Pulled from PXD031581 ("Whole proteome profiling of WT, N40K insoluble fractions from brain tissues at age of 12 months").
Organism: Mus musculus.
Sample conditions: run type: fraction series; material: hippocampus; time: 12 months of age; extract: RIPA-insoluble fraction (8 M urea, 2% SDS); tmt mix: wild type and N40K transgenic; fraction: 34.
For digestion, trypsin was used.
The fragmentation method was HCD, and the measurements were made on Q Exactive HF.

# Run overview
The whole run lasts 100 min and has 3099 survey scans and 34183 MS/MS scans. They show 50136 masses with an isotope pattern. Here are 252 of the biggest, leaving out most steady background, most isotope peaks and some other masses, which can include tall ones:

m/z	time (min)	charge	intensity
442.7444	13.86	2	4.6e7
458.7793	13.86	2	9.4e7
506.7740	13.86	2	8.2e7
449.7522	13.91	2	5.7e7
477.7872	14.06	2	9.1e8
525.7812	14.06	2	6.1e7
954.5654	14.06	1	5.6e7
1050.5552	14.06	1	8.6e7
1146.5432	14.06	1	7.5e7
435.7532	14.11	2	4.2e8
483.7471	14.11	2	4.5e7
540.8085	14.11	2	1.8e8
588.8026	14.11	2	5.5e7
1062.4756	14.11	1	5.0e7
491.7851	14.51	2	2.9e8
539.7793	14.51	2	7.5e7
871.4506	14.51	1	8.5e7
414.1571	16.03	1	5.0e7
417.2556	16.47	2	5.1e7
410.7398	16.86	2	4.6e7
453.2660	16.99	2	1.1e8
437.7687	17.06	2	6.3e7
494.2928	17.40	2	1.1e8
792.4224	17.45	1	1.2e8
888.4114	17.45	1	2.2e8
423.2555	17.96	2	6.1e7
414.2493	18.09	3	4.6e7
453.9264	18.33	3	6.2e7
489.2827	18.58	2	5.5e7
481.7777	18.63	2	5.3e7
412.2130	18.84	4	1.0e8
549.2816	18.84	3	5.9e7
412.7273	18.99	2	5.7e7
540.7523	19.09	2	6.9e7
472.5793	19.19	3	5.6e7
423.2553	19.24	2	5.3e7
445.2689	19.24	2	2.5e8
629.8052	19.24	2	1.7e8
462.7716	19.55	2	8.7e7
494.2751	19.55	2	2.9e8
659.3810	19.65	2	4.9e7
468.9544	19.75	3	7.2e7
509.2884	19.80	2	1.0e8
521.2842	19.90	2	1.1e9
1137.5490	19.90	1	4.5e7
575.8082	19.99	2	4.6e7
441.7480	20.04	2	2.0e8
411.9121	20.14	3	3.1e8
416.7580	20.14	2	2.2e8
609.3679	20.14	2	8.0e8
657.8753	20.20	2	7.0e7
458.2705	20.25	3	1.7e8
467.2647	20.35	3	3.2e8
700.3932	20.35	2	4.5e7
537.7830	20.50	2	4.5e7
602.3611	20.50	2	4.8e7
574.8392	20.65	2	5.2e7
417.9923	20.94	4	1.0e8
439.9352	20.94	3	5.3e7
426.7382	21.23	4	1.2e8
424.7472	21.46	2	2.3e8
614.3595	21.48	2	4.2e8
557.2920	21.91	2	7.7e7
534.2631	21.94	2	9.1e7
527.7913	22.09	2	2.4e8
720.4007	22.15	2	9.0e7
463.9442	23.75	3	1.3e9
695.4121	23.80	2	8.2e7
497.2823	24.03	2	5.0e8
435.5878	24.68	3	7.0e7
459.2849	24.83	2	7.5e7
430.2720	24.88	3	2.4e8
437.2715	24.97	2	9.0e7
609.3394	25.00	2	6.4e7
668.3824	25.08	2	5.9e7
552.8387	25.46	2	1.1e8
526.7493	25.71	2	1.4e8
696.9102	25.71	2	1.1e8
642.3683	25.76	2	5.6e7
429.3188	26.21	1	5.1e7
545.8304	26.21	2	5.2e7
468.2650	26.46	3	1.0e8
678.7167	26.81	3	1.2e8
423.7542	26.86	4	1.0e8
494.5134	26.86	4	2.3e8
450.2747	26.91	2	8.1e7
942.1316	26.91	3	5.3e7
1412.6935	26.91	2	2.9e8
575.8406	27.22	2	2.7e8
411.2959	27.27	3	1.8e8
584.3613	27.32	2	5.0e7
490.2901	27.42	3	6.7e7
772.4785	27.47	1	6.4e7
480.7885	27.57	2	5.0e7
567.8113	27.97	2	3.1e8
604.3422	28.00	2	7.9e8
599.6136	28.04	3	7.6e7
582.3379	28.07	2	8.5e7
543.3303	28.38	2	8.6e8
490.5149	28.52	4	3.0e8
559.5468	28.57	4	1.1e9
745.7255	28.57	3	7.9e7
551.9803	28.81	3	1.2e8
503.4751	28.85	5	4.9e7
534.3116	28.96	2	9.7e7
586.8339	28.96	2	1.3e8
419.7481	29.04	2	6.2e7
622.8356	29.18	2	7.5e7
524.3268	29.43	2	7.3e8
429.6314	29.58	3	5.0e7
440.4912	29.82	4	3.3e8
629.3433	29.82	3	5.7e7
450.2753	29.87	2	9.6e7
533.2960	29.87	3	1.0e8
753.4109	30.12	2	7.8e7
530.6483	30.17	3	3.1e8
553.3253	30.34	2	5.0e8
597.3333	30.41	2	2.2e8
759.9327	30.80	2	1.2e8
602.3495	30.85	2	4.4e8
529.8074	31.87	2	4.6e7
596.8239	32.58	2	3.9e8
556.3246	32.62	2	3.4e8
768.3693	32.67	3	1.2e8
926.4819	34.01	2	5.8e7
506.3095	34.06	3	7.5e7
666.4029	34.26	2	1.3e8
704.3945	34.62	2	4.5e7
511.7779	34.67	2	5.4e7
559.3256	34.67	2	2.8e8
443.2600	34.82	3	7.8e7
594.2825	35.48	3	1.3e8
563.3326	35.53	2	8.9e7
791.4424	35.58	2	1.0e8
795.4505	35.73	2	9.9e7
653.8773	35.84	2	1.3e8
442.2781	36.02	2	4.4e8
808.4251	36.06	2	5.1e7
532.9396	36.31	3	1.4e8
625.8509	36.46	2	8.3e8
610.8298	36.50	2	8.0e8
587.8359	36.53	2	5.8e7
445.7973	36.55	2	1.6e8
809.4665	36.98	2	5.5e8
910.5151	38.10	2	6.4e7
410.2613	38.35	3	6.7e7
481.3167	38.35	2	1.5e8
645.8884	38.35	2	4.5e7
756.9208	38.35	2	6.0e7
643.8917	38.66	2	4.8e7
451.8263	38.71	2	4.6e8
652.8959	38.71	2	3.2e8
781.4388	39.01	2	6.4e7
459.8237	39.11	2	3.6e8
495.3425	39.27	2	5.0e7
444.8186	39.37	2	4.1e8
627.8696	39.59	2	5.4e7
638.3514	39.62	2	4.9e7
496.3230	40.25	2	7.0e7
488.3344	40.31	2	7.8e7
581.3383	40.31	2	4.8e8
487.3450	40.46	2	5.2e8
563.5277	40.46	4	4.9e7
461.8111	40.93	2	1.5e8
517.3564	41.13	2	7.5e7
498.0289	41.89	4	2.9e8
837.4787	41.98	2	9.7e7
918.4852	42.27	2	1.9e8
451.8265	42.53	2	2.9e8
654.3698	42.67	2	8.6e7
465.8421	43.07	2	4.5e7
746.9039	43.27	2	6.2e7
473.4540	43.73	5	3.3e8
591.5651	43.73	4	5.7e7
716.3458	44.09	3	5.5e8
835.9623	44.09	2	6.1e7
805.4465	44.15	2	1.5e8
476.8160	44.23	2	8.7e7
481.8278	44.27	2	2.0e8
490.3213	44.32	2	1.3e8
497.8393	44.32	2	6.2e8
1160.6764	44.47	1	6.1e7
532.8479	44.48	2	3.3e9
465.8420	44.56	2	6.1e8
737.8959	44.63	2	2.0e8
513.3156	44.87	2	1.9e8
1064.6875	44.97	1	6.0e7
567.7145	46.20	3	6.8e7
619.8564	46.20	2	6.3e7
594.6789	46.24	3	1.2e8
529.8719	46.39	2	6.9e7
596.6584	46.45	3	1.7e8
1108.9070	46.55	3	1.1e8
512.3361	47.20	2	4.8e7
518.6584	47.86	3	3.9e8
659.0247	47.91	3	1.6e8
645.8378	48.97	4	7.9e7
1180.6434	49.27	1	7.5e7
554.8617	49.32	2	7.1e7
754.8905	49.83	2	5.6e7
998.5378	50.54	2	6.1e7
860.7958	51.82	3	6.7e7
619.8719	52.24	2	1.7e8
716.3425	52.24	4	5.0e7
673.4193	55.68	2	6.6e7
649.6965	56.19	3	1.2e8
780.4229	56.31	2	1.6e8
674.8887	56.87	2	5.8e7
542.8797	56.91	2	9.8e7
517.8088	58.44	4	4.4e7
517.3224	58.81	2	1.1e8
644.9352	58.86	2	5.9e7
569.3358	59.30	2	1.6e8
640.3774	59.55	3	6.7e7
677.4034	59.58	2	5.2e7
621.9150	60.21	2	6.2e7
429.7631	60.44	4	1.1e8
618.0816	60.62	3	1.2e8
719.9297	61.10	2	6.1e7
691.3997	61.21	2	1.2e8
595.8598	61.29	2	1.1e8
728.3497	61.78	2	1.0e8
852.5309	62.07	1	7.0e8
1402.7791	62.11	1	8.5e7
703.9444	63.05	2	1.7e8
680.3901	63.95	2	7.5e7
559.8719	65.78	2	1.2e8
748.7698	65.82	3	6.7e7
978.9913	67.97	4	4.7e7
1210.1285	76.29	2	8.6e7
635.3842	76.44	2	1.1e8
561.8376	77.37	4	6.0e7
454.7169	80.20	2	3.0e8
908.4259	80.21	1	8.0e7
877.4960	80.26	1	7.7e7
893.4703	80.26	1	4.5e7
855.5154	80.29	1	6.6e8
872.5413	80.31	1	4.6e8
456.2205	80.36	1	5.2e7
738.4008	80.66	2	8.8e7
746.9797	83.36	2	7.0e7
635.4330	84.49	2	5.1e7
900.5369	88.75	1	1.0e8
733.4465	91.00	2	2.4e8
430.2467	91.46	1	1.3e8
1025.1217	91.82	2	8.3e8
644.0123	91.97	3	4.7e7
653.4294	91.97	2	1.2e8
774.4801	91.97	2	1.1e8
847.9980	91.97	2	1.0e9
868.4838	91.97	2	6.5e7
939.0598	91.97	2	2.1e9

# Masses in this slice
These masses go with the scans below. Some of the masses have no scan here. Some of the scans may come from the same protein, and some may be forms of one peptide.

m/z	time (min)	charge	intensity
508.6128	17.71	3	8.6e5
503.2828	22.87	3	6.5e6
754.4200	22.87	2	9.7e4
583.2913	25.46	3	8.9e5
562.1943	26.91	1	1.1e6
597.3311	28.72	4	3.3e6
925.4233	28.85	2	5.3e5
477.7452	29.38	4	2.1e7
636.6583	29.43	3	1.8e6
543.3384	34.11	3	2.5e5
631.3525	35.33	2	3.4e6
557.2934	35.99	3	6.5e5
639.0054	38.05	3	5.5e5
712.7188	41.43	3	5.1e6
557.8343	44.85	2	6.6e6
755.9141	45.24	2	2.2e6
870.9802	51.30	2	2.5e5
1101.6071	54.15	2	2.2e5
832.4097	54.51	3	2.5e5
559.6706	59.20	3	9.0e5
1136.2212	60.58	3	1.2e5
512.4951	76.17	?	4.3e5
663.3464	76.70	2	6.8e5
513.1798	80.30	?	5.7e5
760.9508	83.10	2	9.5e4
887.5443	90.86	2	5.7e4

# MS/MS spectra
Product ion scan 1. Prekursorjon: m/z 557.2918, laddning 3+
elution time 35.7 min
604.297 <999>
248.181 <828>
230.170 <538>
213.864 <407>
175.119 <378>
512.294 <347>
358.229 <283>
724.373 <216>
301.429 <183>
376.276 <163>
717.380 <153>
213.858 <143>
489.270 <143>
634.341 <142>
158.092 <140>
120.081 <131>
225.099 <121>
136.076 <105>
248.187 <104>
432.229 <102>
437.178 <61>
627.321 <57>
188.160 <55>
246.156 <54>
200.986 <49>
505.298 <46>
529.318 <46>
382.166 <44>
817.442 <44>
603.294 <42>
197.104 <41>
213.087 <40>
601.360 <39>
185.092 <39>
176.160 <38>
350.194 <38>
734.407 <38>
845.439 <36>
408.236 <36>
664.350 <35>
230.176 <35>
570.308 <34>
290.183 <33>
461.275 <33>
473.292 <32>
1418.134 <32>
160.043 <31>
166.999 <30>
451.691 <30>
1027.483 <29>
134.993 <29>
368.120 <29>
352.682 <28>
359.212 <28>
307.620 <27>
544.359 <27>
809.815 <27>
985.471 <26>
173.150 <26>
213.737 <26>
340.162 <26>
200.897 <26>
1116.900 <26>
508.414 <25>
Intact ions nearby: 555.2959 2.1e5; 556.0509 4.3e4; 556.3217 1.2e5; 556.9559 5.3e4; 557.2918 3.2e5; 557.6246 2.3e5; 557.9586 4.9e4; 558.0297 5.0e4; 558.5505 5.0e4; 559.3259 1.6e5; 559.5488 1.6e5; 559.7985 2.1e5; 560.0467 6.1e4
Best hit: [TMT6plex]-QMDLQTPDSHLR
Reliability: almost certain
Peak annotations:
158.092 → y1-17
175.119 → y1
230.170 → cleaved tag
358.229 → b1
408.236 → y3-17
437.178 → internal PDSH
461.275 → a2
489.270 → b2
512.294 → y4
604.297 → b3
627.321 → y5
717.380 → b4
724.373 → y6
817.442 → a5
845.439 → b5

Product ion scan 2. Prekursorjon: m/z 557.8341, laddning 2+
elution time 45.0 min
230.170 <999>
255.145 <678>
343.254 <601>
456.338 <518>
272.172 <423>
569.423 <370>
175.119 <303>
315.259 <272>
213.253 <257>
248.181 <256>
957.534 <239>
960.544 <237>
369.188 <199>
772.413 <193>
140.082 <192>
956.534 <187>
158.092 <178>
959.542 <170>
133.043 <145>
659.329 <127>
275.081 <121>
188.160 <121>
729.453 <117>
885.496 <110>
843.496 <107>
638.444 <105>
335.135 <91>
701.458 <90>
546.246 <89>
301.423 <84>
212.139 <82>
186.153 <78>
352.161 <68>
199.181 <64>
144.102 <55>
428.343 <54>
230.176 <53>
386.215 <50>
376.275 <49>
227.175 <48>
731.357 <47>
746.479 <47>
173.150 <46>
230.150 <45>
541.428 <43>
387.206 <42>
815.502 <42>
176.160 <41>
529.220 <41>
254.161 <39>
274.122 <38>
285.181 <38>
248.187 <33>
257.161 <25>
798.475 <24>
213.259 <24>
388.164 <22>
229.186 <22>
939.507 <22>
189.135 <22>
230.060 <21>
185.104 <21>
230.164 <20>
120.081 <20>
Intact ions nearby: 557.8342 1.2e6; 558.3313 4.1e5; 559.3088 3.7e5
Best hit: [TMT6plex]-LLLC[Carbamidomethyl]NPR
Reliability: almost certain
Peak annotations:
133.043 → immonium C(cam)
158.092 → y1-17
175.119 → y1
199.181 → internal LL-28
227.175 → internal LL
230.170 → cleaved tag
254.161 → y2-18
255.145 → y2-17
272.172 → y2
274.122 → internal LC[Carbamidomethyl]
275.081 → internal C[Carbamidomethyl]N
315.259 → a1
343.254 → b1
369.188 → y3-17
386.215 → y3
387.206 → internal LLC[Carbamidomethyl]
388.164 → internal LC[Carbamidomethyl]N
428.343 → a2
456.338 → b2
529.220 → y4-17
541.428 → a3
546.246 → y4
569.423 → b3
659.329 → y5
701.458 → a4
729.453 → b4
772.413 → y6
815.502 → a5
843.496 → b5

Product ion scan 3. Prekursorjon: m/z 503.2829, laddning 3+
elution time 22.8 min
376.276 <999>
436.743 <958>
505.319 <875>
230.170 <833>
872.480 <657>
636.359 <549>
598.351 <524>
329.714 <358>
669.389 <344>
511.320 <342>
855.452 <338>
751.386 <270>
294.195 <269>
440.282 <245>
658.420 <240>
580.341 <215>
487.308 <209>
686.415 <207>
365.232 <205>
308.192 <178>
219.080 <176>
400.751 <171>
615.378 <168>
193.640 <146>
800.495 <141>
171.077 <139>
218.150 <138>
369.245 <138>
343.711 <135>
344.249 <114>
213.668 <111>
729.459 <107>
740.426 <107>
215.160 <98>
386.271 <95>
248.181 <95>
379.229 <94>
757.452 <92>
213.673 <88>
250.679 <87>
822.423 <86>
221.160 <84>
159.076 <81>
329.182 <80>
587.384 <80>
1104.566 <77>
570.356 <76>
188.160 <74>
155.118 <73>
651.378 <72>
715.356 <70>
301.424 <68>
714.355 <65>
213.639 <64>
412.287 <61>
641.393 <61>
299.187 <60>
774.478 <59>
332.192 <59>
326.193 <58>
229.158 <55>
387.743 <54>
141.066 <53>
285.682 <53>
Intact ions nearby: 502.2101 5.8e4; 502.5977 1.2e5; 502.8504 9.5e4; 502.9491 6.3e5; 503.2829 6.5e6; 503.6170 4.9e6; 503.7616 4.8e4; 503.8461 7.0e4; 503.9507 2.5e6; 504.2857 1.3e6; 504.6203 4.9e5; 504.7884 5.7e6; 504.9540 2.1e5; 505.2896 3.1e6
Best hit: [TMT6plex]-RAASAADMEK[TMT6plex]
Reliability: almost certain
Peak annotations:
141.066 → internal AS-18
159.076 → internal AS
193.640 → b1^2+
229.158 → b2^2+
230.170 → cleaved tag
299.187 → b4-18^2+
308.192 → b4^2+
343.711 → b5^2+
376.276 → y1
379.229 → b6^2+
386.271 → b1
436.743 → b7^2+
440.282 → b2-17
487.308 → y2-18
505.319 → y2
511.320 → b3-17
587.384 → a4
598.351 → b4-17
615.378 → b4
636.359 → y3
658.420 → a5
669.389 → b5-17
686.415 → b5
729.459 → a6
740.426 → b6-17
751.386 → y4
757.452 → b6
822.423 → y5
855.452 → b7-17
872.480 → b7
1104.566 → y9-18

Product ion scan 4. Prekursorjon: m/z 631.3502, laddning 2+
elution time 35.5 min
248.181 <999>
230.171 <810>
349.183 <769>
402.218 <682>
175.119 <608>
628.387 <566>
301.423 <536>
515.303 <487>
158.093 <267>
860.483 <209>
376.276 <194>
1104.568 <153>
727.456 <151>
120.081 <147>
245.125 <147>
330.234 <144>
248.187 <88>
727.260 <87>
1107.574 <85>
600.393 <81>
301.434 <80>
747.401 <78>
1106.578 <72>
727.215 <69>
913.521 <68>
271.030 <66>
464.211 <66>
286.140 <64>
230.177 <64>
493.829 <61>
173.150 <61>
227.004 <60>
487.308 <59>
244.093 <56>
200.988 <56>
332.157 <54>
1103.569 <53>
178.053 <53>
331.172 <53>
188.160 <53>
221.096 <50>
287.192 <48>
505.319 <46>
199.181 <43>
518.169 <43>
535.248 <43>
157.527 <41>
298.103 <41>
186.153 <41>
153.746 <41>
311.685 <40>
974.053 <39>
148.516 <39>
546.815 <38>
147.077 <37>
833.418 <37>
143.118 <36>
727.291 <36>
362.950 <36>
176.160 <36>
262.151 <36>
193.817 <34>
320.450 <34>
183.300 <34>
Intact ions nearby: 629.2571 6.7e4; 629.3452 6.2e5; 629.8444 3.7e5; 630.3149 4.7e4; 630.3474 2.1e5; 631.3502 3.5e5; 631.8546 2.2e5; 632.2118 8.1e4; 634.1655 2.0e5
Best hit: [TMT6plex]-GDLIVADSSR
Reliability: almost certain
Peak annotations:
158.093 → y1-17
175.119 → y1
230.171 → cleaved tag
245.125 → y2-17
262.151 → y2
286.140 → internal VAD
287.192 → b1
331.172 → y3-18
332.157 → y3-17
349.183 → y3
402.218 → b2
464.211 → y4
487.308 → a3
515.303 → b3
535.248 → y5
600.393 → a4
628.387 → b4
727.456 → b5
747.401 → y7
860.483 → y8
913.521 → b7

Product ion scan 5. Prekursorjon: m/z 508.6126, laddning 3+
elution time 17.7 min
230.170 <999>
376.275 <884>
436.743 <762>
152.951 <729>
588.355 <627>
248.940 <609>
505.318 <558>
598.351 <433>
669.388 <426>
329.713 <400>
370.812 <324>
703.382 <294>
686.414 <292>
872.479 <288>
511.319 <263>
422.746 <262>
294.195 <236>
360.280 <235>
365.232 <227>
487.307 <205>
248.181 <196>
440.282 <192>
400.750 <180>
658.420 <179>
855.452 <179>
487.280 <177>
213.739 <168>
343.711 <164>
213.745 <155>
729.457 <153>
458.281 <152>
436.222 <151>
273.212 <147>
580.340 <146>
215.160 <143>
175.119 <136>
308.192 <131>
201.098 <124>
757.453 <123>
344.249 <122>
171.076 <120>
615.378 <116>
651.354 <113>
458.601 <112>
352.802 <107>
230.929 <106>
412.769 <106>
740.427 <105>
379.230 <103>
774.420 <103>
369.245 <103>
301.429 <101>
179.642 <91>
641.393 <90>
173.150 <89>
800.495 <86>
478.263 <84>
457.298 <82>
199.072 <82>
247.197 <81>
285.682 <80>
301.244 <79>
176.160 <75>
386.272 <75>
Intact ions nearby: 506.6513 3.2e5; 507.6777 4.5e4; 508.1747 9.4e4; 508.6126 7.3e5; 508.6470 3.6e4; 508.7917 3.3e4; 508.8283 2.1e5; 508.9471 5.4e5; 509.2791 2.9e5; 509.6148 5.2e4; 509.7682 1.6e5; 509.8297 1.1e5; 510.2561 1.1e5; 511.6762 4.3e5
Against scan 3, this peptide measures about 15.99 Da heavier. The peaks in common include scan 3's b5, b5^2+, b6, b6^2+, b7, b7^2+, y1 and y2.
Best hit: [TMT6plex]-RAASAADM[Oxidation]EK[TMT6plex]
Reliability: almost certain
Peak annotations:
230.170 → cleaved tag
308.192 → b4^2+
343.711 → b5^2+
376.275 → y1
379.230 → b6^2+
386.272 → b1
436.743 → b7^2+
440.282 → b2-17
487.280 → precursor-64^3+
487.307 → y2-18
505.318 → y2
511.319 → b3-17
588.355 → y3-64
598.351 → b4-17
615.378 → b4
658.420 → a5
669.388 → b5-17
686.414 → b5
703.382 → y4-64
729.457 → a6
740.427 → b6-17
757.453 → b6
774.420 → y5-64
855.452 → b7-17
872.479 → b7

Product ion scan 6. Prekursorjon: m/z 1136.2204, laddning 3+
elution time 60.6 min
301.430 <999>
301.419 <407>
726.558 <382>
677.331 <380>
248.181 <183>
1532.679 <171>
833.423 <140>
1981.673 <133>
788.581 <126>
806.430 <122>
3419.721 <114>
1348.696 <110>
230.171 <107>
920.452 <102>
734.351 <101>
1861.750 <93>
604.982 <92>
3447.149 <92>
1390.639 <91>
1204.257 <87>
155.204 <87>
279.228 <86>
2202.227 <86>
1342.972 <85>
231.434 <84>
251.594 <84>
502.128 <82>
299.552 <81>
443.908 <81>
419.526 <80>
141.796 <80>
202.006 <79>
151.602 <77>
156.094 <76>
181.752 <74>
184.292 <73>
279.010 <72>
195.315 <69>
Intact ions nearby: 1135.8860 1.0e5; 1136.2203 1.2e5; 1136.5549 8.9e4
Best hit: [TMT6plex]-GTSSDGVSLSNLTQPSLPTTDQQQEEHYR via the M+2 peak
Reliability: less likely
Alternative assignments: [TMT6plex]-GTSSDGVSLSNLTQPSLPTTDQ[Deamidated]QQEEHYR via the M+1 peak - less likely; [TMT6plex]-GTSSDGVSLSNLTQPSLPTTDQQQ[Deamidated]EEHYR via the M+1 peak - less likely; [TMT6plex]-GTSSDGVSLSNLTQPSLPTTDQQ[Deamidated]QEEHYR via the M+1 peak - less likely
A deamidated peptide is hard to tell from a heavier isotope of the unmodified one.
Peak annotations, assuming the first:
230.171 → cleaved tag
677.331 → b5
734.351 → b6
833.423 → b7
920.452 → b8

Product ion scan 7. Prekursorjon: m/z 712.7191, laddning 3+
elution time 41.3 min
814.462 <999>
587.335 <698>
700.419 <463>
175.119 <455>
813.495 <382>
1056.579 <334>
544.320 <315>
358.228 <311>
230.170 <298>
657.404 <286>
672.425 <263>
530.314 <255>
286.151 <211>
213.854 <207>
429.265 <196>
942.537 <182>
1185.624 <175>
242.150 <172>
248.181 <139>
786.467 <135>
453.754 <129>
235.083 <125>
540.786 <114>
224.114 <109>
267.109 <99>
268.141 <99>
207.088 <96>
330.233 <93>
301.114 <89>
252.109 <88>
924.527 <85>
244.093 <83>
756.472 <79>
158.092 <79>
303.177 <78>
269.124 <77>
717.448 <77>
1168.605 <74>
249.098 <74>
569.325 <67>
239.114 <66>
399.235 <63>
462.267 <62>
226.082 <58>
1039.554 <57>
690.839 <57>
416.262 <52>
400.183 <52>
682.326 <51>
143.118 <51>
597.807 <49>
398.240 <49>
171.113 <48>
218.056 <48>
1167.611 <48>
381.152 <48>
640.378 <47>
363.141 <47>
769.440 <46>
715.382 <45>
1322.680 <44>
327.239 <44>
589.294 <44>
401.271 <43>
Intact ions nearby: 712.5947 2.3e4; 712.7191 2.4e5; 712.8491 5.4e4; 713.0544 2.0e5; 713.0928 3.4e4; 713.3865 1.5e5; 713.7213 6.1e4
Best hit: [TMT6plex]-QATGINHENEGVLGAIQR
Reliability: almost certain
Peak annotations:
143.118 → internal GI-28
158.092 → y1-17
171.113 → internal GI
175.119 → y1
224.114 → internal NH-28
226.082 → internal EN-18
230.170 → cleaved tag
239.114 → internal HE-28
242.150 → internal IQ
244.093 → internal EN
249.098 → internal HE-18
252.109 → internal NH
267.109 → internal HE
286.151 → y2-17
301.114 → internal NEG
303.177 → y2
330.233 → a1
358.228 → b1
363.141 → internal NHE-18
381.152 → internal NHE
399.235 → y3-17
400.183 → internal NEGV
401.271 → a2
416.262 → y3
429.265 → b2
530.314 → b3
540.786 → b8^2+
544.320 → y5
569.325 → b4-18
587.335 → b4
589.294 → b9-17^2+
597.807 → b9^2+
640.378 → y6-17
657.404 → y6
672.425 → a5
682.326 → b11-17^2+
690.839 → b11^2+
700.419 → b5
756.472 → y7
786.467 → a6
813.495 → y8
814.462 → b6
924.527 → y9-18
942.537 → y9
1039.554 → y10-17
1056.579 → y10
1167.611 → y11-18
1168.605 → y11-17
1185.624 → y11
1322.680 → y12

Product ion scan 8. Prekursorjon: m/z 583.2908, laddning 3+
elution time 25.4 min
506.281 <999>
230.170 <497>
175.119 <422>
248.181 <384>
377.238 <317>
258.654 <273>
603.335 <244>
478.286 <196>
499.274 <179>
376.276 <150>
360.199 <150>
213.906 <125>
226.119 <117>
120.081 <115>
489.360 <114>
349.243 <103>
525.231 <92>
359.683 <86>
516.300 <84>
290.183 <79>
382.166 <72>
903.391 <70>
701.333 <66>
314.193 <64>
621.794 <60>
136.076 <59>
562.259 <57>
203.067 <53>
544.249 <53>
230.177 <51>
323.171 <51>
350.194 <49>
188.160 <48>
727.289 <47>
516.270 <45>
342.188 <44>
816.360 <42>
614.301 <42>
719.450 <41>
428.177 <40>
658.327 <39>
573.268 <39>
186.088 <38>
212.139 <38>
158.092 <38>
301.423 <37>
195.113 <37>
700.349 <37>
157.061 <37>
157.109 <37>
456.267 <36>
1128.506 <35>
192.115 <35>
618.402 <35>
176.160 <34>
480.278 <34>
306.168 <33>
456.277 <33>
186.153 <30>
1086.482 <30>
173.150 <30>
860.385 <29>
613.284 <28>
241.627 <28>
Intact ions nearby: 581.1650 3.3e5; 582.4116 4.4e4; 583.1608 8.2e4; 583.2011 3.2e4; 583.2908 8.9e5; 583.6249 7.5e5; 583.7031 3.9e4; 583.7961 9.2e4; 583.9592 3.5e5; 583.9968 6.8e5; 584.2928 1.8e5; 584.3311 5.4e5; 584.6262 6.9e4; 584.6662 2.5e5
Best hit: [TMT6plex]-FEPPQSDSDGQRR
Reliability: almost certain
Peak annotations:
120.081 → immonium F
157.109 → y1-18
158.092 → y1-17
175.119 → y1
186.088 → internal GQ
195.113 → internal PP
203.067 → internal SD
226.119 → internal PQ
230.170 → cleaved tag
258.654 → y4^2+
314.193 → y2-17
323.171 → internal PPQ
342.188 → internal GQR
349.243 → a1
359.683 → y6^2+
377.238 → b1
428.177 → internal PQSD
478.286 → a2
499.274 → y4-17
506.281 → b2
516.300 → y4
525.231 → internal PPQSD
573.268 → y10^2+
603.335 → b3
613.284 → y11-17^2+
614.301 → y5-17
621.794 → y11^2+
700.349 → y6-18
701.333 → y6-17
816.360 → y7-17
903.391 → y8-17
1128.506 → y10-17

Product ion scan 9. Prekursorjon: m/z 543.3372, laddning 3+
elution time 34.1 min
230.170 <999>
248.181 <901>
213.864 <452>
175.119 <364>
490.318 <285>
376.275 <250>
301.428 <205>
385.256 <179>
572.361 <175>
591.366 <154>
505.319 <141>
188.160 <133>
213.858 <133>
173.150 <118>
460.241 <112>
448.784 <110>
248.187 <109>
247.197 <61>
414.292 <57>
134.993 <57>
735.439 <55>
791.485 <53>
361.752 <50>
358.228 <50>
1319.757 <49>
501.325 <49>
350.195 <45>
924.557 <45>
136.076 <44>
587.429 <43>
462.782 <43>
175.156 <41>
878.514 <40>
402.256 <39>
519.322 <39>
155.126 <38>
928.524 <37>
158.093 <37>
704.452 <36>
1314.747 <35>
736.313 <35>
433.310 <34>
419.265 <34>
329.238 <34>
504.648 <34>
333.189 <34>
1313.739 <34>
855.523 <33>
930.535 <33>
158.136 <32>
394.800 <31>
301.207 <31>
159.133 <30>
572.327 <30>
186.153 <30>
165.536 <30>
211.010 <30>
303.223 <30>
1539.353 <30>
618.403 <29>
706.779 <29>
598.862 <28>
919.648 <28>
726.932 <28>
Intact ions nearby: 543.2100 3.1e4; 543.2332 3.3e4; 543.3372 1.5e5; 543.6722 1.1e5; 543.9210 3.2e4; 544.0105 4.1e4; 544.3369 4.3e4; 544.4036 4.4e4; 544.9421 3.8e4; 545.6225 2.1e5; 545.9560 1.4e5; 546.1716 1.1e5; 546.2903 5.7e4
Best hit: [TMT6plex]-K[TMT6plex]YSSLTGGK[TMT6plex]
Reliability: almost certain
Peak annotations:
136.076 → immonium Y
230.170 → cleaved tag
376.275 → y1
419.265 → b3^2+
462.782 → b4^2+
490.318 → y3
519.322 → b5^2+
587.429 → b1
591.366 → y4
704.452 → y5
791.485 → y6
878.514 → y7
924.557 → b4

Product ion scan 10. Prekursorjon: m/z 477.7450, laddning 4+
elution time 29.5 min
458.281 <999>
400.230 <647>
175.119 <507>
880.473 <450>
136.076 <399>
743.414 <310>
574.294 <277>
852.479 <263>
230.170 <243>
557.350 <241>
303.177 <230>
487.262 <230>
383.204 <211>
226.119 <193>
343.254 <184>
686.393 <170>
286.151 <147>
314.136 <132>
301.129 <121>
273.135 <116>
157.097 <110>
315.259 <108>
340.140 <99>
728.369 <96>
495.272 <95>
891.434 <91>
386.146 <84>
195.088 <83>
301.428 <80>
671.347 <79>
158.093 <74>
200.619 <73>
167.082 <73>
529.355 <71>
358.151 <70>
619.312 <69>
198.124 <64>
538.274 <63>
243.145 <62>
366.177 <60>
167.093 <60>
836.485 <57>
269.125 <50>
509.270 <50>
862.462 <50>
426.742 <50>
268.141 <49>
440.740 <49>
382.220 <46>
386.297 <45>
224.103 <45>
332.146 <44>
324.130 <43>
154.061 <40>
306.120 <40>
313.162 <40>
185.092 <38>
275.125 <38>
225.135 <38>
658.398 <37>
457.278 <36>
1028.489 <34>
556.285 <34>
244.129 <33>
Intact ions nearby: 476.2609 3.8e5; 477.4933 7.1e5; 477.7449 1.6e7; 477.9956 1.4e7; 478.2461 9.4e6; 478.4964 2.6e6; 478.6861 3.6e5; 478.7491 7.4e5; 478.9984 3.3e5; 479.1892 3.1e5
Best hit: [TMT6plex]-IDVEGHHYGPSSPQR
Reliability: almost certain
Peak annotations:
136.076 → immonium Y
157.097 → internal PS-28
158.093 → y1-17
167.082 → internal PS-18
167.093 → internal GH-28
175.119 → y1
185.092 → internal PS
195.088 → internal GH
198.124 → internal PQ-28
200.619 → y3^2+
226.119 → internal PQ
230.170 → cleaved tag
273.135 → internal HY-28
275.125 → internal HH
286.151 → y2-17
301.129 → internal HY
303.177 → y2
306.120 → internal EGH-18
315.259 → a1
324.130 → internal EGH
332.146 → internal GHH
343.254 → b1
358.151 → internal HYG
382.220 → y3-18
383.204 → y3-17
400.230 → y3
440.740 → b6^2+
458.281 → b2
487.262 → y4
509.270 → b7^2+
529.355 → a3
556.285 → y5-18
557.350 → b3
574.294 → y5
619.312 → b9^2+
658.398 → a4
671.347 → y6
686.393 → b4
728.369 → y7
743.414 → b5
852.479 → a6
862.462 → b6-18
880.473 → b6
891.434 → y8
1028.489 → y9

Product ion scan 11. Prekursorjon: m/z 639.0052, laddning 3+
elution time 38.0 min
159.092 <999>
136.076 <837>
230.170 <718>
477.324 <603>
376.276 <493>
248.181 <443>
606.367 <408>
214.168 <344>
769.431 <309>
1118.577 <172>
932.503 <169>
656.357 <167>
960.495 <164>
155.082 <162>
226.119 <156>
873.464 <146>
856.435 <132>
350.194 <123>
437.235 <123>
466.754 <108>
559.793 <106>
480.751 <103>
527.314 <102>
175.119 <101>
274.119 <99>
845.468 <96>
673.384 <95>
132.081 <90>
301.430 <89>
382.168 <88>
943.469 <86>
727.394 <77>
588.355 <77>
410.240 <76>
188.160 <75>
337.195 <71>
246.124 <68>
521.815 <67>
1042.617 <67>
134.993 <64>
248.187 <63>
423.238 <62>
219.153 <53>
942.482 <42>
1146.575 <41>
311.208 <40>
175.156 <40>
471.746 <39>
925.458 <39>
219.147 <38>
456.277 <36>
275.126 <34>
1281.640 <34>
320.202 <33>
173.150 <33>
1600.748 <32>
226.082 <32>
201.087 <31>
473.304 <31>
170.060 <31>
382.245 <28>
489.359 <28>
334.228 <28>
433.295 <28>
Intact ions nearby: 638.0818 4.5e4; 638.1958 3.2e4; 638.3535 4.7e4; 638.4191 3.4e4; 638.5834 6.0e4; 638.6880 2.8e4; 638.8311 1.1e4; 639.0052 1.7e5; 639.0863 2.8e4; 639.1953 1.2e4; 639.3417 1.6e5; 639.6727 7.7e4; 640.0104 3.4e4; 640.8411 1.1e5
Best hit: [TMT6plex]-SRAEAESWYQ[Deamidated]TK[TMT6plex]
Reliability: almost certain
Peak annotations:
136.076 → immonium Y
159.092 → immonium W
201.087 → internal AE
230.170 → cleaved tag
246.124 → internal SW-28
274.119 → internal SW
337.195 → b4^2+
376.276 → y1
437.235 → b6^2+
456.277 → b2-17
471.746 → b7-18^2+
473.304 → b2
477.324 → y2
480.751 → b7^2+
527.314 → b3-17
588.355 → y3-18
606.367 → y3
656.357 → b4-17
673.384 → b4
727.394 → b5-17
769.431 → y4
845.468 → a6
856.435 → b6-17
873.464 → b6
932.503 → a7
942.482 → b7-18
943.469 → b7-17
960.495 → b7
1118.577 → a8
1146.575 → b8

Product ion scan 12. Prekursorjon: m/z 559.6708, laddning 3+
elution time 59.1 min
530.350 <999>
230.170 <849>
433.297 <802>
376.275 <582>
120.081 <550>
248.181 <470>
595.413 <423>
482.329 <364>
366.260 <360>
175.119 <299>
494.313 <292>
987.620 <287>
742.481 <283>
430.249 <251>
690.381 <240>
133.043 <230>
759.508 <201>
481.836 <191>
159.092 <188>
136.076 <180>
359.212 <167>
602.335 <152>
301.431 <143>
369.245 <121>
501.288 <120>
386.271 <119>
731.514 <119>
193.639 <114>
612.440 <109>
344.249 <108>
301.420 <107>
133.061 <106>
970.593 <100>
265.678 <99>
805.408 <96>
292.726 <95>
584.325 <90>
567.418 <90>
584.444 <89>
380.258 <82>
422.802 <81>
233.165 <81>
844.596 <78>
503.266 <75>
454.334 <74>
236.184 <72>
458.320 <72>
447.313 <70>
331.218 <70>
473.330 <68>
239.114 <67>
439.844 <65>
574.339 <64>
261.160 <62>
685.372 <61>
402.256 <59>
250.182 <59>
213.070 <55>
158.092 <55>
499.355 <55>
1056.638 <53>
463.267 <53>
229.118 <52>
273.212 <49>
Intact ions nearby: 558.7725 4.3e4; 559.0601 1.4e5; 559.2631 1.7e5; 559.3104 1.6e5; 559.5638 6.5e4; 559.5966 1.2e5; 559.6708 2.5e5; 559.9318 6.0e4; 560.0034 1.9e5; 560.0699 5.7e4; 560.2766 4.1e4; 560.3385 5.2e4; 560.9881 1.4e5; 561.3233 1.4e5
Best hit: [TMT6plex]-RLIFIDC[Carbamidomethyl]PGK[TMT6plex]
Reliability: almost certain
Peak annotations:
120.081 → immonium F
133.043 → immonium C(cam)
193.639 → b1^2+
229.118 → internal ID
230.170 → cleaved tag
233.165 → internal IF-28
250.182 → b2^2+
261.160 → internal IF
265.678 → y3^2+
376.275 → y1
380.258 → b4^2+
386.271 → b1
433.297 → y2
482.329 → b2-17
494.313 → b6^2+
499.355 → b2
530.350 → y3
584.444 → a3
595.413 → b3-17
612.440 → b3
690.381 → y4
731.514 → a4
742.481 → b4-17
759.508 → b4
805.408 → y5
970.593 → b6-17
987.620 → b6

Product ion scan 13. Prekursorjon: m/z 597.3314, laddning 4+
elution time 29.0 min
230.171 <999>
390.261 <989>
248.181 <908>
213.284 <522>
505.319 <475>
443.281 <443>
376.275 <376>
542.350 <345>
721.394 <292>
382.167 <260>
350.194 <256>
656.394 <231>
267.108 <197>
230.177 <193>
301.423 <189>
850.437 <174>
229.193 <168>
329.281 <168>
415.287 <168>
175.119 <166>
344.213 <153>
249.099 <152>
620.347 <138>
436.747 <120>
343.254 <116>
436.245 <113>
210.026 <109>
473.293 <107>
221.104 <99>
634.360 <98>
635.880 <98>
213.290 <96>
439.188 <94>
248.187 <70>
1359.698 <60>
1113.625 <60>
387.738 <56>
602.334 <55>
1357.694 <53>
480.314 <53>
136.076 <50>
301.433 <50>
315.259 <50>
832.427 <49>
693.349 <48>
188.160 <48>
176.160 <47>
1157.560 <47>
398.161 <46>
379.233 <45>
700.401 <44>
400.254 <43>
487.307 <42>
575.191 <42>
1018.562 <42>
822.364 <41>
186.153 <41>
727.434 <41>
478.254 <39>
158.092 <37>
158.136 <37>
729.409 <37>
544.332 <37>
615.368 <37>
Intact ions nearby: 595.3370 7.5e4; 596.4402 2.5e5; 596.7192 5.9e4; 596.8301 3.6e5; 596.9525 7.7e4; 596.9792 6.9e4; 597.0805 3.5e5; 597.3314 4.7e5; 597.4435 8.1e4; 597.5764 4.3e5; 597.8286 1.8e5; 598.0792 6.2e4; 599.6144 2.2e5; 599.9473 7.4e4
Best hit: [TMT6plex]-GGVVNAAK[TMT6plex]DEHETDEK[TMT6plex]
Reliability: highly likely
Peak annotations:
230.171 → cleaved tag
344.213 → b2
376.275 → y1
415.287 → a3
443.281 → b3
487.307 → y2-18
505.319 → y2
542.350 → b4
544.332 → internal AK[TMT6plex]D
602.334 → y3-18
615.368 → internal AAK[TMT6plex]D
620.347 → y3
635.880 → b9^2+
656.394 → b5
700.401 → b10^2+
721.394 → y4
727.434 → b6
832.427 → y5-18
850.437 → y5

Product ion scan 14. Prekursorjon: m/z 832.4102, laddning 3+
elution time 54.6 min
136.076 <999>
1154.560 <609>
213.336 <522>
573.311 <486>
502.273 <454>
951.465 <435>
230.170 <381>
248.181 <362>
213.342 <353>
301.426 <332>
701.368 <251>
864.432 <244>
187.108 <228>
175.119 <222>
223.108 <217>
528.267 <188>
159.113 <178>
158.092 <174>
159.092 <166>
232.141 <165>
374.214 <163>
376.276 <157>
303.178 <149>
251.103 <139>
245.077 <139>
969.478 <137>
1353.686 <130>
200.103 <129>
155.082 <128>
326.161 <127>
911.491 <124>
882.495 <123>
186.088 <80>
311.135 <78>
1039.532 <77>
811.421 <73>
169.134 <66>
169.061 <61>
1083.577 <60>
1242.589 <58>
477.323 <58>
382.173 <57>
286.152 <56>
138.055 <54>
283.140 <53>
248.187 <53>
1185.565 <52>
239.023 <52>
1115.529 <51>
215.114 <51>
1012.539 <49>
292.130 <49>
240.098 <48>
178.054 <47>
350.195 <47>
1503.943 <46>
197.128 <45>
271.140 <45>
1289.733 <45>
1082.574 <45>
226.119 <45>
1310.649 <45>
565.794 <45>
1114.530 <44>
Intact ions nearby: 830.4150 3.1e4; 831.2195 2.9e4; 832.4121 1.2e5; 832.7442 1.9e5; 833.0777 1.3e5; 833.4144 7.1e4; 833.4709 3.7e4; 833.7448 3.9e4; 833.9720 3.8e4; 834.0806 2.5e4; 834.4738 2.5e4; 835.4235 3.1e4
Best hit: GQWRPVSVEDVGAYSYQAGAAAGR
Reliability: almost certain
Peak annotations:
136.076 → immonium Y
158.092 → a2
159.092 → immonium W
159.113 → internal VS-28
169.061 → b2-17
169.134 → internal PV-28
175.119 → y1
186.088 → b2
187.108 → internal VS
197.128 → internal PV
200.103 → internal QA
215.114 → y2-17
223.108 → internal YS-28
232.141 → y2
245.077 → internal ED
251.103 → internal YS
271.140 → internal AGAA
286.152 → y3-17
292.130 → internal YQ
303.178 → y3
374.214 → y4
502.273 → y6
528.267 → b4
573.311 → y7
701.368 → y8
811.421 → b7
864.432 → y9
951.465 → y10
1039.532 → b9
1114.530 → y11
1115.529 → y11 M+1
1154.560 → b10
1185.565 → y12
1242.589 → y13
1310.649 → b12

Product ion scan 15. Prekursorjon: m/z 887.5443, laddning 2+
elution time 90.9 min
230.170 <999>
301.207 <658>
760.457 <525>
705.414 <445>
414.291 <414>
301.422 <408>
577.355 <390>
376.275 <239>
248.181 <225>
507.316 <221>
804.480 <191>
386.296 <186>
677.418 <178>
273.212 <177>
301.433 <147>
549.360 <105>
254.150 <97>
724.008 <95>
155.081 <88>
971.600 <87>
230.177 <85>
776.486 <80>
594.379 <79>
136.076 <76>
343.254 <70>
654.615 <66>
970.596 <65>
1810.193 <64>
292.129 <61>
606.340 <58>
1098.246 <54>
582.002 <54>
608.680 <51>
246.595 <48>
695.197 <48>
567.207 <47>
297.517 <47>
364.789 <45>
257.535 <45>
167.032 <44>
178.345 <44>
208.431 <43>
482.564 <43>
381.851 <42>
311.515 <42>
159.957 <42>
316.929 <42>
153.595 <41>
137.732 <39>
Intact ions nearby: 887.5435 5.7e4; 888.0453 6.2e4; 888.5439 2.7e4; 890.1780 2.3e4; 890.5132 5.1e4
Best hit: [TMT6plex]-AIYQVPLPGVMK[TMT6plex]
Reliability: highly likely
Peak annotations:
136.076 → immonium Y
155.081 → internal PG
230.170 → cleaved tag
254.150 → internal PGV
273.212 → a1
292.129 → internal YQ
301.207 → b1
376.275 → y1
386.296 → a2
414.291 → b2
507.316 → y2
549.360 → a3
577.355 → b3
677.418 → a4
705.414 → b4
760.457 → y5
776.486 → a5
804.480 → b5
970.596 → y7

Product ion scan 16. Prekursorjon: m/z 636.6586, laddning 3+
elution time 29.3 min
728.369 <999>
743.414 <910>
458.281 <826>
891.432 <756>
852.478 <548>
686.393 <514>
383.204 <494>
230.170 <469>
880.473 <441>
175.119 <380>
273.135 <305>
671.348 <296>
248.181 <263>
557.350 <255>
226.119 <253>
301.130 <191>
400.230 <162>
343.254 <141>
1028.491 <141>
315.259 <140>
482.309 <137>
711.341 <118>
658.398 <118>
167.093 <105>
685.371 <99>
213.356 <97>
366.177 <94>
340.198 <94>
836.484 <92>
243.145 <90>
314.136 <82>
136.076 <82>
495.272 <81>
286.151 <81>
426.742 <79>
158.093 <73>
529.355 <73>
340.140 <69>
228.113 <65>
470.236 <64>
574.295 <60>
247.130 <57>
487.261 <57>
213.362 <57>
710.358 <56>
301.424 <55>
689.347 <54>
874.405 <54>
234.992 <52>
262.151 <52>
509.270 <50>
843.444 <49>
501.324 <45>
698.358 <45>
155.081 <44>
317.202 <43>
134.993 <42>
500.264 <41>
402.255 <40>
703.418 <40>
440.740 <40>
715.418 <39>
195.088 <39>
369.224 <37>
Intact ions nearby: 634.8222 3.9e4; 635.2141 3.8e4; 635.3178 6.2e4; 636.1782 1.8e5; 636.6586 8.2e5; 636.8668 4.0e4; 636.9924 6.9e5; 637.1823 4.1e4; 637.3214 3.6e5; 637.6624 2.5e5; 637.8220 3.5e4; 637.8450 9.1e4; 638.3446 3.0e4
The same neutral mass as scan 10, at another charge and at about the same time. Shared peaks include that scan's y1, y3, y4, y5, y6, y7, y8 and y9.
Best hit: [TMT6plex]-IDVEGHHYGPSSPQR
Reliability: almost certain
Peak annotations:
136.076 → immonium Y
155.081 → internal GP
158.093 → y1-17
167.093 → internal GH-28
175.119 → y1
195.088 → internal GH
226.119 → internal PQ
230.170 → cleaved tag
273.135 → internal HY-28
286.151 → y2-17
301.130 → internal HY
315.259 → a1
343.254 → b1
383.204 → y3-17
400.230 → y3
440.740 → b6^2+
458.281 → b2
470.236 → y4-17
487.261 → y4
500.264 → b7-18^2+
509.270 → b7^2+
529.355 → a3
557.350 → b3
574.295 → y5
658.398 → a4
671.348 → y6
686.393 → b4
710.358 → y7-18
715.418 → a5
728.369 → y7
743.414 → b5
852.478 → a6
874.405 → y8-17
880.473 → b6
891.432 → y8
1028.491 → y9

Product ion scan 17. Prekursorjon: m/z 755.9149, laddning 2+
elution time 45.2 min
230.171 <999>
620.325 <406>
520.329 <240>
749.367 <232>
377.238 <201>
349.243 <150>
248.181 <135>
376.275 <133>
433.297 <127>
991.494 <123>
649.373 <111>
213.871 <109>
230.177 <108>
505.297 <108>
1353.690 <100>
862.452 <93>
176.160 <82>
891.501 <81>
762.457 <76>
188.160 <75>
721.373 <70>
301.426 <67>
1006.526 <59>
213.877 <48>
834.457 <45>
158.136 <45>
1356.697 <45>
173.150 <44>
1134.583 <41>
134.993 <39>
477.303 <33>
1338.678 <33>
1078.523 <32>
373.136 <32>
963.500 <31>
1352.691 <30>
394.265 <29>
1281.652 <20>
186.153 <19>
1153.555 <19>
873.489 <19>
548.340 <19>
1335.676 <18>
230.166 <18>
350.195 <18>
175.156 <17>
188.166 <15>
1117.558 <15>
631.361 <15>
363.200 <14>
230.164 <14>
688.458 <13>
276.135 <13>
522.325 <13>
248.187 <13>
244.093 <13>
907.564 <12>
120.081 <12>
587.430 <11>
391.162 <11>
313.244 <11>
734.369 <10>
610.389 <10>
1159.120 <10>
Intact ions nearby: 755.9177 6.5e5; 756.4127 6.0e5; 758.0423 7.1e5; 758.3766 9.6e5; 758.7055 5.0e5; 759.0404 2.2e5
Best hit: [TMT6plex]-FQDELESGK[TMT6plex]
Reliability: almost certain
Peak annotations:
120.081 → immonium F
230.171 → cleaved tag
244.093 → internal QD
349.243 → a1
373.136 → internal QDE
376.275 → y1
377.238 → b1
433.297 → y2
477.303 → a2
505.297 → b2
520.329 → y3
620.325 → b3
631.361 → y4-18
649.373 → y4
721.373 → a4
749.367 → b4
762.457 → y5
834.457 → a5
862.452 → b5
873.489 → y6-18
891.501 → y6
963.500 → a6
991.494 → b6
1006.526 → y7
1078.523 → b7
1134.583 → y8

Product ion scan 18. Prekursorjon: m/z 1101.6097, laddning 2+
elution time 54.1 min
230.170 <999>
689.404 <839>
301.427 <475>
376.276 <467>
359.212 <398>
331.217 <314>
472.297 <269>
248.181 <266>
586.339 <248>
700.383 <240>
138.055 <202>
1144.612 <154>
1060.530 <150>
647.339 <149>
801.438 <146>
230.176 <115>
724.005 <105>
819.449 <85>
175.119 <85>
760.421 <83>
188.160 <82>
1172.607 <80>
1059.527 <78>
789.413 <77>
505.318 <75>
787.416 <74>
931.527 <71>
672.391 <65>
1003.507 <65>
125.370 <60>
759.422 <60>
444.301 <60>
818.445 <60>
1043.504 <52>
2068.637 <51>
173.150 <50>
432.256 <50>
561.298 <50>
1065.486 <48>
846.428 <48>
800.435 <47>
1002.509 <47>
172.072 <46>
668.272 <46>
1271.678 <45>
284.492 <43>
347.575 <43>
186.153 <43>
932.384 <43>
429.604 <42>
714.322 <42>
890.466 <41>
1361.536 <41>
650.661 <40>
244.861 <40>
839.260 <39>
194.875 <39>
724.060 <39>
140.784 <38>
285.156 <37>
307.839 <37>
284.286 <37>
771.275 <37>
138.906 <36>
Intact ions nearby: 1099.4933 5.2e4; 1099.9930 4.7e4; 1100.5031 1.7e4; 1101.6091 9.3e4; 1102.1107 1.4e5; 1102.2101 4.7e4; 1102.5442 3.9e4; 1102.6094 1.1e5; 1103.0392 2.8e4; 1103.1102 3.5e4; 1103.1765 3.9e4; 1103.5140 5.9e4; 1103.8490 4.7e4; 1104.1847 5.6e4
Best hit: [TMT6plex]-ELNNSTNGIVIEPSEK[TMT6plex]
Reliability: almost certain
Peak annotations:
172.072 → internal NG
230.170 → cleaved tag
285.156 → internal NGI
331.217 → a1
359.212 → b1
376.276 → y1
444.301 → a2
472.297 → b2
505.318 → y2
586.339 → b3
672.391 → a4
689.404 → y4
700.383 → b4
759.422 → a5
787.416 → b5
800.435 → y5-18
818.445 → y5
931.527 → y6
1002.509 → b7
1059.527 → b8
1144.612 → a9
1172.607 → b9
1271.678 → b10

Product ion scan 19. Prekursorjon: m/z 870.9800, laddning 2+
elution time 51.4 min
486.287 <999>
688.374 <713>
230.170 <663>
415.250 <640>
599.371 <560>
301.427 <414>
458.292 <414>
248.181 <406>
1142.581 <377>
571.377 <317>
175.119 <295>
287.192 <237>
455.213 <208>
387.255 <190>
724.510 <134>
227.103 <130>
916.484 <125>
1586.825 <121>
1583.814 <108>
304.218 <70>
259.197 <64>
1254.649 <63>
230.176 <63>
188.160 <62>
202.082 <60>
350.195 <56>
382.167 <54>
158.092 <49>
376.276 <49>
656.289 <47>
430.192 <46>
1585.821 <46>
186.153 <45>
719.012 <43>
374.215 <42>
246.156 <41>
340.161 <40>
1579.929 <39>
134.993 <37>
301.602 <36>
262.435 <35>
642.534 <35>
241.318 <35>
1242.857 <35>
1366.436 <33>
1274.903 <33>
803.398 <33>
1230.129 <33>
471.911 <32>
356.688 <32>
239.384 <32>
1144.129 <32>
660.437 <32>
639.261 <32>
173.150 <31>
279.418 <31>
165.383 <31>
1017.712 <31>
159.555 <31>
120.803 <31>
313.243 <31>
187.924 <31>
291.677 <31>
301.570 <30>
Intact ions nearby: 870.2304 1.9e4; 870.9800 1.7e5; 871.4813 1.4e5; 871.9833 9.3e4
Best hit: [TMT6plex]-GQAIPELDSNLQAR
Reliability: almost certain
Peak annotations:
158.092 → y1-17
175.119 → y1
202.082 → internal SN
227.103 → internal PE
230.170 → cleaved tag
246.156 → y2
259.197 → a1
287.192 → b1
374.215 → y3
387.255 → a2
415.250 → b2
430.192 → internal LDSN
455.213 → internal PELD
458.292 → a3
486.287 → b3
571.377 → a4
599.371 → b4
656.289 → internal PELDSN
688.374 → y6
803.398 → y7
916.484 → y8
1142.581 → y10
1254.649 → b10

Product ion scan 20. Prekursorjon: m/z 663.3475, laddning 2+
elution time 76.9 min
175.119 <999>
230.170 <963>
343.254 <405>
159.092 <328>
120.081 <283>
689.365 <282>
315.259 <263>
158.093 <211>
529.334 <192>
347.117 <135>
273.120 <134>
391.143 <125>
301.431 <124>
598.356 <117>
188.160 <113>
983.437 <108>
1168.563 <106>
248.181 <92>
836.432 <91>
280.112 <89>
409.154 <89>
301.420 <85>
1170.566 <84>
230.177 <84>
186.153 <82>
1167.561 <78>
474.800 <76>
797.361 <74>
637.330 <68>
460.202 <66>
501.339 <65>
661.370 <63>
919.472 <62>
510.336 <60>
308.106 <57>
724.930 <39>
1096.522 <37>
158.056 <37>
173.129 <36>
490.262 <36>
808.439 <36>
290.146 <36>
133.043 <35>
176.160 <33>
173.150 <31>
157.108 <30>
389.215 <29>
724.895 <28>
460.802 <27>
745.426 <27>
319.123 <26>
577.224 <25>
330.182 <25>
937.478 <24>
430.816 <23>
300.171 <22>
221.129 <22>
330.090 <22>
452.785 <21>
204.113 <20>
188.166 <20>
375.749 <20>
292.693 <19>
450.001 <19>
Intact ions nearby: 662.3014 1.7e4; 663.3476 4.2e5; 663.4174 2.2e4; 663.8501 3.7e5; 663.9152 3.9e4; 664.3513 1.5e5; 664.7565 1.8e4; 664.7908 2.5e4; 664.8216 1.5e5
Best hit: [TMT6plex]-LWC[Carbamidomethyl]FTVDR
Reliability: almost certain
Peak annotations:
120.081 → immonium F
133.043 → immonium C(cam)
157.108 → y1-18
158.093 → y1-17
159.092 → immonium W
175.119 → y1
230.170 → cleaved tag
273.120 → y2-17
280.112 → internal C[Carbamidomethyl]F-28
290.146 → y2
308.106 → internal C[Carbamidomethyl]F
315.259 → a1
319.123 → internal WC[Carbamidomethyl]-28
343.254 → b1
347.117 → internal WC[Carbamidomethyl]
389.215 → y3
391.143 → internal C[Carbamidomethyl]FT-18
409.154 → internal C[Carbamidomethyl]FT
490.262 → y4
501.339 → a2
529.334 → b2
637.330 → y5
661.370 → a3
689.365 → b3
797.361 → y6
808.439 → a4
836.432 → b4
919.472 → b5-18
937.478 → b5
983.437 → y7

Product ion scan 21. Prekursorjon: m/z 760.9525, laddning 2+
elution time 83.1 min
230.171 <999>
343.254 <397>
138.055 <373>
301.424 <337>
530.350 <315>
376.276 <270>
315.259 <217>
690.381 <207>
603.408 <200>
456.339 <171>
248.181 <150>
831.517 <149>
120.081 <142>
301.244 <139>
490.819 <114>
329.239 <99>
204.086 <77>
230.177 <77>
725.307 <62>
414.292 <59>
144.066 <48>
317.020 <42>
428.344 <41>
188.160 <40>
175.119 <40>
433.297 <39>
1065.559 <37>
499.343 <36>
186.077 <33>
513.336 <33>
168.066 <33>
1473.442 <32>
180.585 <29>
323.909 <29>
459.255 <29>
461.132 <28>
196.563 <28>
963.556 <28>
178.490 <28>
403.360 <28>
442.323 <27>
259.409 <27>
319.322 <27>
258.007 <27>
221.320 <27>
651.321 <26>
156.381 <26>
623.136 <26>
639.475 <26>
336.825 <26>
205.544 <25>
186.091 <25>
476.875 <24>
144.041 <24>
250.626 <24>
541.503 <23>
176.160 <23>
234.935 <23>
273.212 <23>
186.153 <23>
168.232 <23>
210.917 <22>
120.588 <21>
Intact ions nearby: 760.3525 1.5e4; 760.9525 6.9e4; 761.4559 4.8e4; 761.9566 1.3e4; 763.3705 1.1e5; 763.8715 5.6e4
Relative to scan 12, the neutral mass is about 156.10 Da lighter. Recurring here: that scan's y1, y2, y3 and y4. Moved by the same mass: that scan's b2 to 343.254 (b1 here), b3 to 456.339 (b2 here), b4 to 603.408 (b3 here), b6 to 831.517 (b5 here).
Best hit: [TMT6plex]-LIFIDC[Carbamidomethyl]PGK[TMT6plex]
Reliability: almost certain
Peak annotations:
120.081 → immonium F
230.171 → cleaved tag
315.259 → a1
343.254 → b1
376.276 → y1
428.344 → a2
433.297 → y2
456.339 → b2
530.350 → y3
603.408 → b3
690.381 → y4
831.517 → b5
1065.559 → y7

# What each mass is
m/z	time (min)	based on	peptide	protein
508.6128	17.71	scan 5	[TMT6plex]-RAASAADM[Oxidation]EK[TMT6plex]	Begain
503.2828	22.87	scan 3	[TMT6plex]-RAASAADMEK[TMT6plex]	Begain
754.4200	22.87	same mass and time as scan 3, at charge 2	[TMT6plex]-RAASAADMEK[TMT6plex]	Begain
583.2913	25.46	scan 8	[TMT6plex]-FEPPQSDSDGQRR	U2surp
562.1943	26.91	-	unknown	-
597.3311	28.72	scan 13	[TMT6plex]-GGVVNAAK[TMT6plex]DEHETDEK[TMT6plex]	U2surp
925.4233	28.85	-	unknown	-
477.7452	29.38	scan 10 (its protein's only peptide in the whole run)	[TMT6plex]-IDVEGHHYGPSSPQR	Enpp6 (rests on one peptide)
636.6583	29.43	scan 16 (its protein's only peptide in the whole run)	[TMT6plex]-IDVEGHHYGPSSPQR	Enpp6 (rests on one peptide)
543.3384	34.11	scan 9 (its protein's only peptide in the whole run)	[TMT6plex]-K[TMT6plex]YSSLTGGK[TMT6plex]	Phldb2 (rests on one peptide)
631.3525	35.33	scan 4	[TMT6plex]-GDLIVADSSR	Trim32
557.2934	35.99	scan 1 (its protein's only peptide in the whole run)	[TMT6plex]-QMDLQTPDSHLR	Plekho1 (rests on one peptide)
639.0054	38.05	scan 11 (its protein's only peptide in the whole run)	[TMT6plex]-SRAEAESWYQ[Deamidated]TK[TMT6plex]	Krt6a (or a close relative), a contaminant (rests on one peptide)
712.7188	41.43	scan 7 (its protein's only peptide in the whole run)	[TMT6plex]-QATGINHENEGVLGAIQR	Lama3 (rests on one peptide)
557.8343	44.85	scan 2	[TMT6plex]-LLLC[Carbamidomethyl]NPR	Nf1
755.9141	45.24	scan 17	[TMT6plex]-FQDELESGK[TMT6plex]	U2surp
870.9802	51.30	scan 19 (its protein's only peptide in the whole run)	[TMT6plex]-GQAIPELDSNLQAR	Haus6 (rests on one peptide)
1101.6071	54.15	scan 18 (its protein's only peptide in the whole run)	[TMT6plex]-ELNNSTNGIVIEPSEK[TMT6plex]	Kctd2 (rests on one peptide)
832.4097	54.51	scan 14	GQWRPVSVEDVGAYSYQAGAAAGR	Begain
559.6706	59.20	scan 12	[TMT6plex]-RLIFIDC[Carbamidomethyl]PGK[TMT6plex]	Nf1
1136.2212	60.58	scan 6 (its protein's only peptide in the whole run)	[TMT6plex]-GTSSDGVSLSNLTQPSLPTTDQQQEEHYR via the M+2 peak (only a guess)	Rprd2, if the peptide is right (rests on one peptide)
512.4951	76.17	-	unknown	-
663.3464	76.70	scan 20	[TMT6plex]-LWC[Carbamidomethyl]FTVDR	Trim32
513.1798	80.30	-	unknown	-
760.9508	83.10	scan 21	[TMT6plex]-LIFIDC[Carbamidomethyl]PGK[TMT6plex]	Nf1
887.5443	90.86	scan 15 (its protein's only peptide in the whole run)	[TMT6plex]-AIYQVPLPGVMK[TMT6plex]	Carns1 (rests on one peptide)

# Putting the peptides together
- Scans 2, 12 and 21: 3 peptides of Neurofibromin (Nf1, Q04690). These scans cover residues 506-512 and 1707-1716 of its 2841 residues.
- Scans 3, 5 and 14: 2 peptides of Brain-enriched guanylate kinase-associated (Begain, F8WIG2). These scans cover residues 13-22 and 434-457 of its 619 residues.
- Scans 4 and 20: 2 peptides of E3 ubiquitin-protein ligase TRIM32 (Trim32, Q8CH72). These scans cover residues 495-502 and 589-598 of its 655 residues.
- Scans 8, 13 and 17: 3 peptides of U2 snRNP-associated SURP motif-containing protein (U2surp, Q6NV83). These scans cover residues 138-153, 231-243 and 854-862 of its 1029 residues.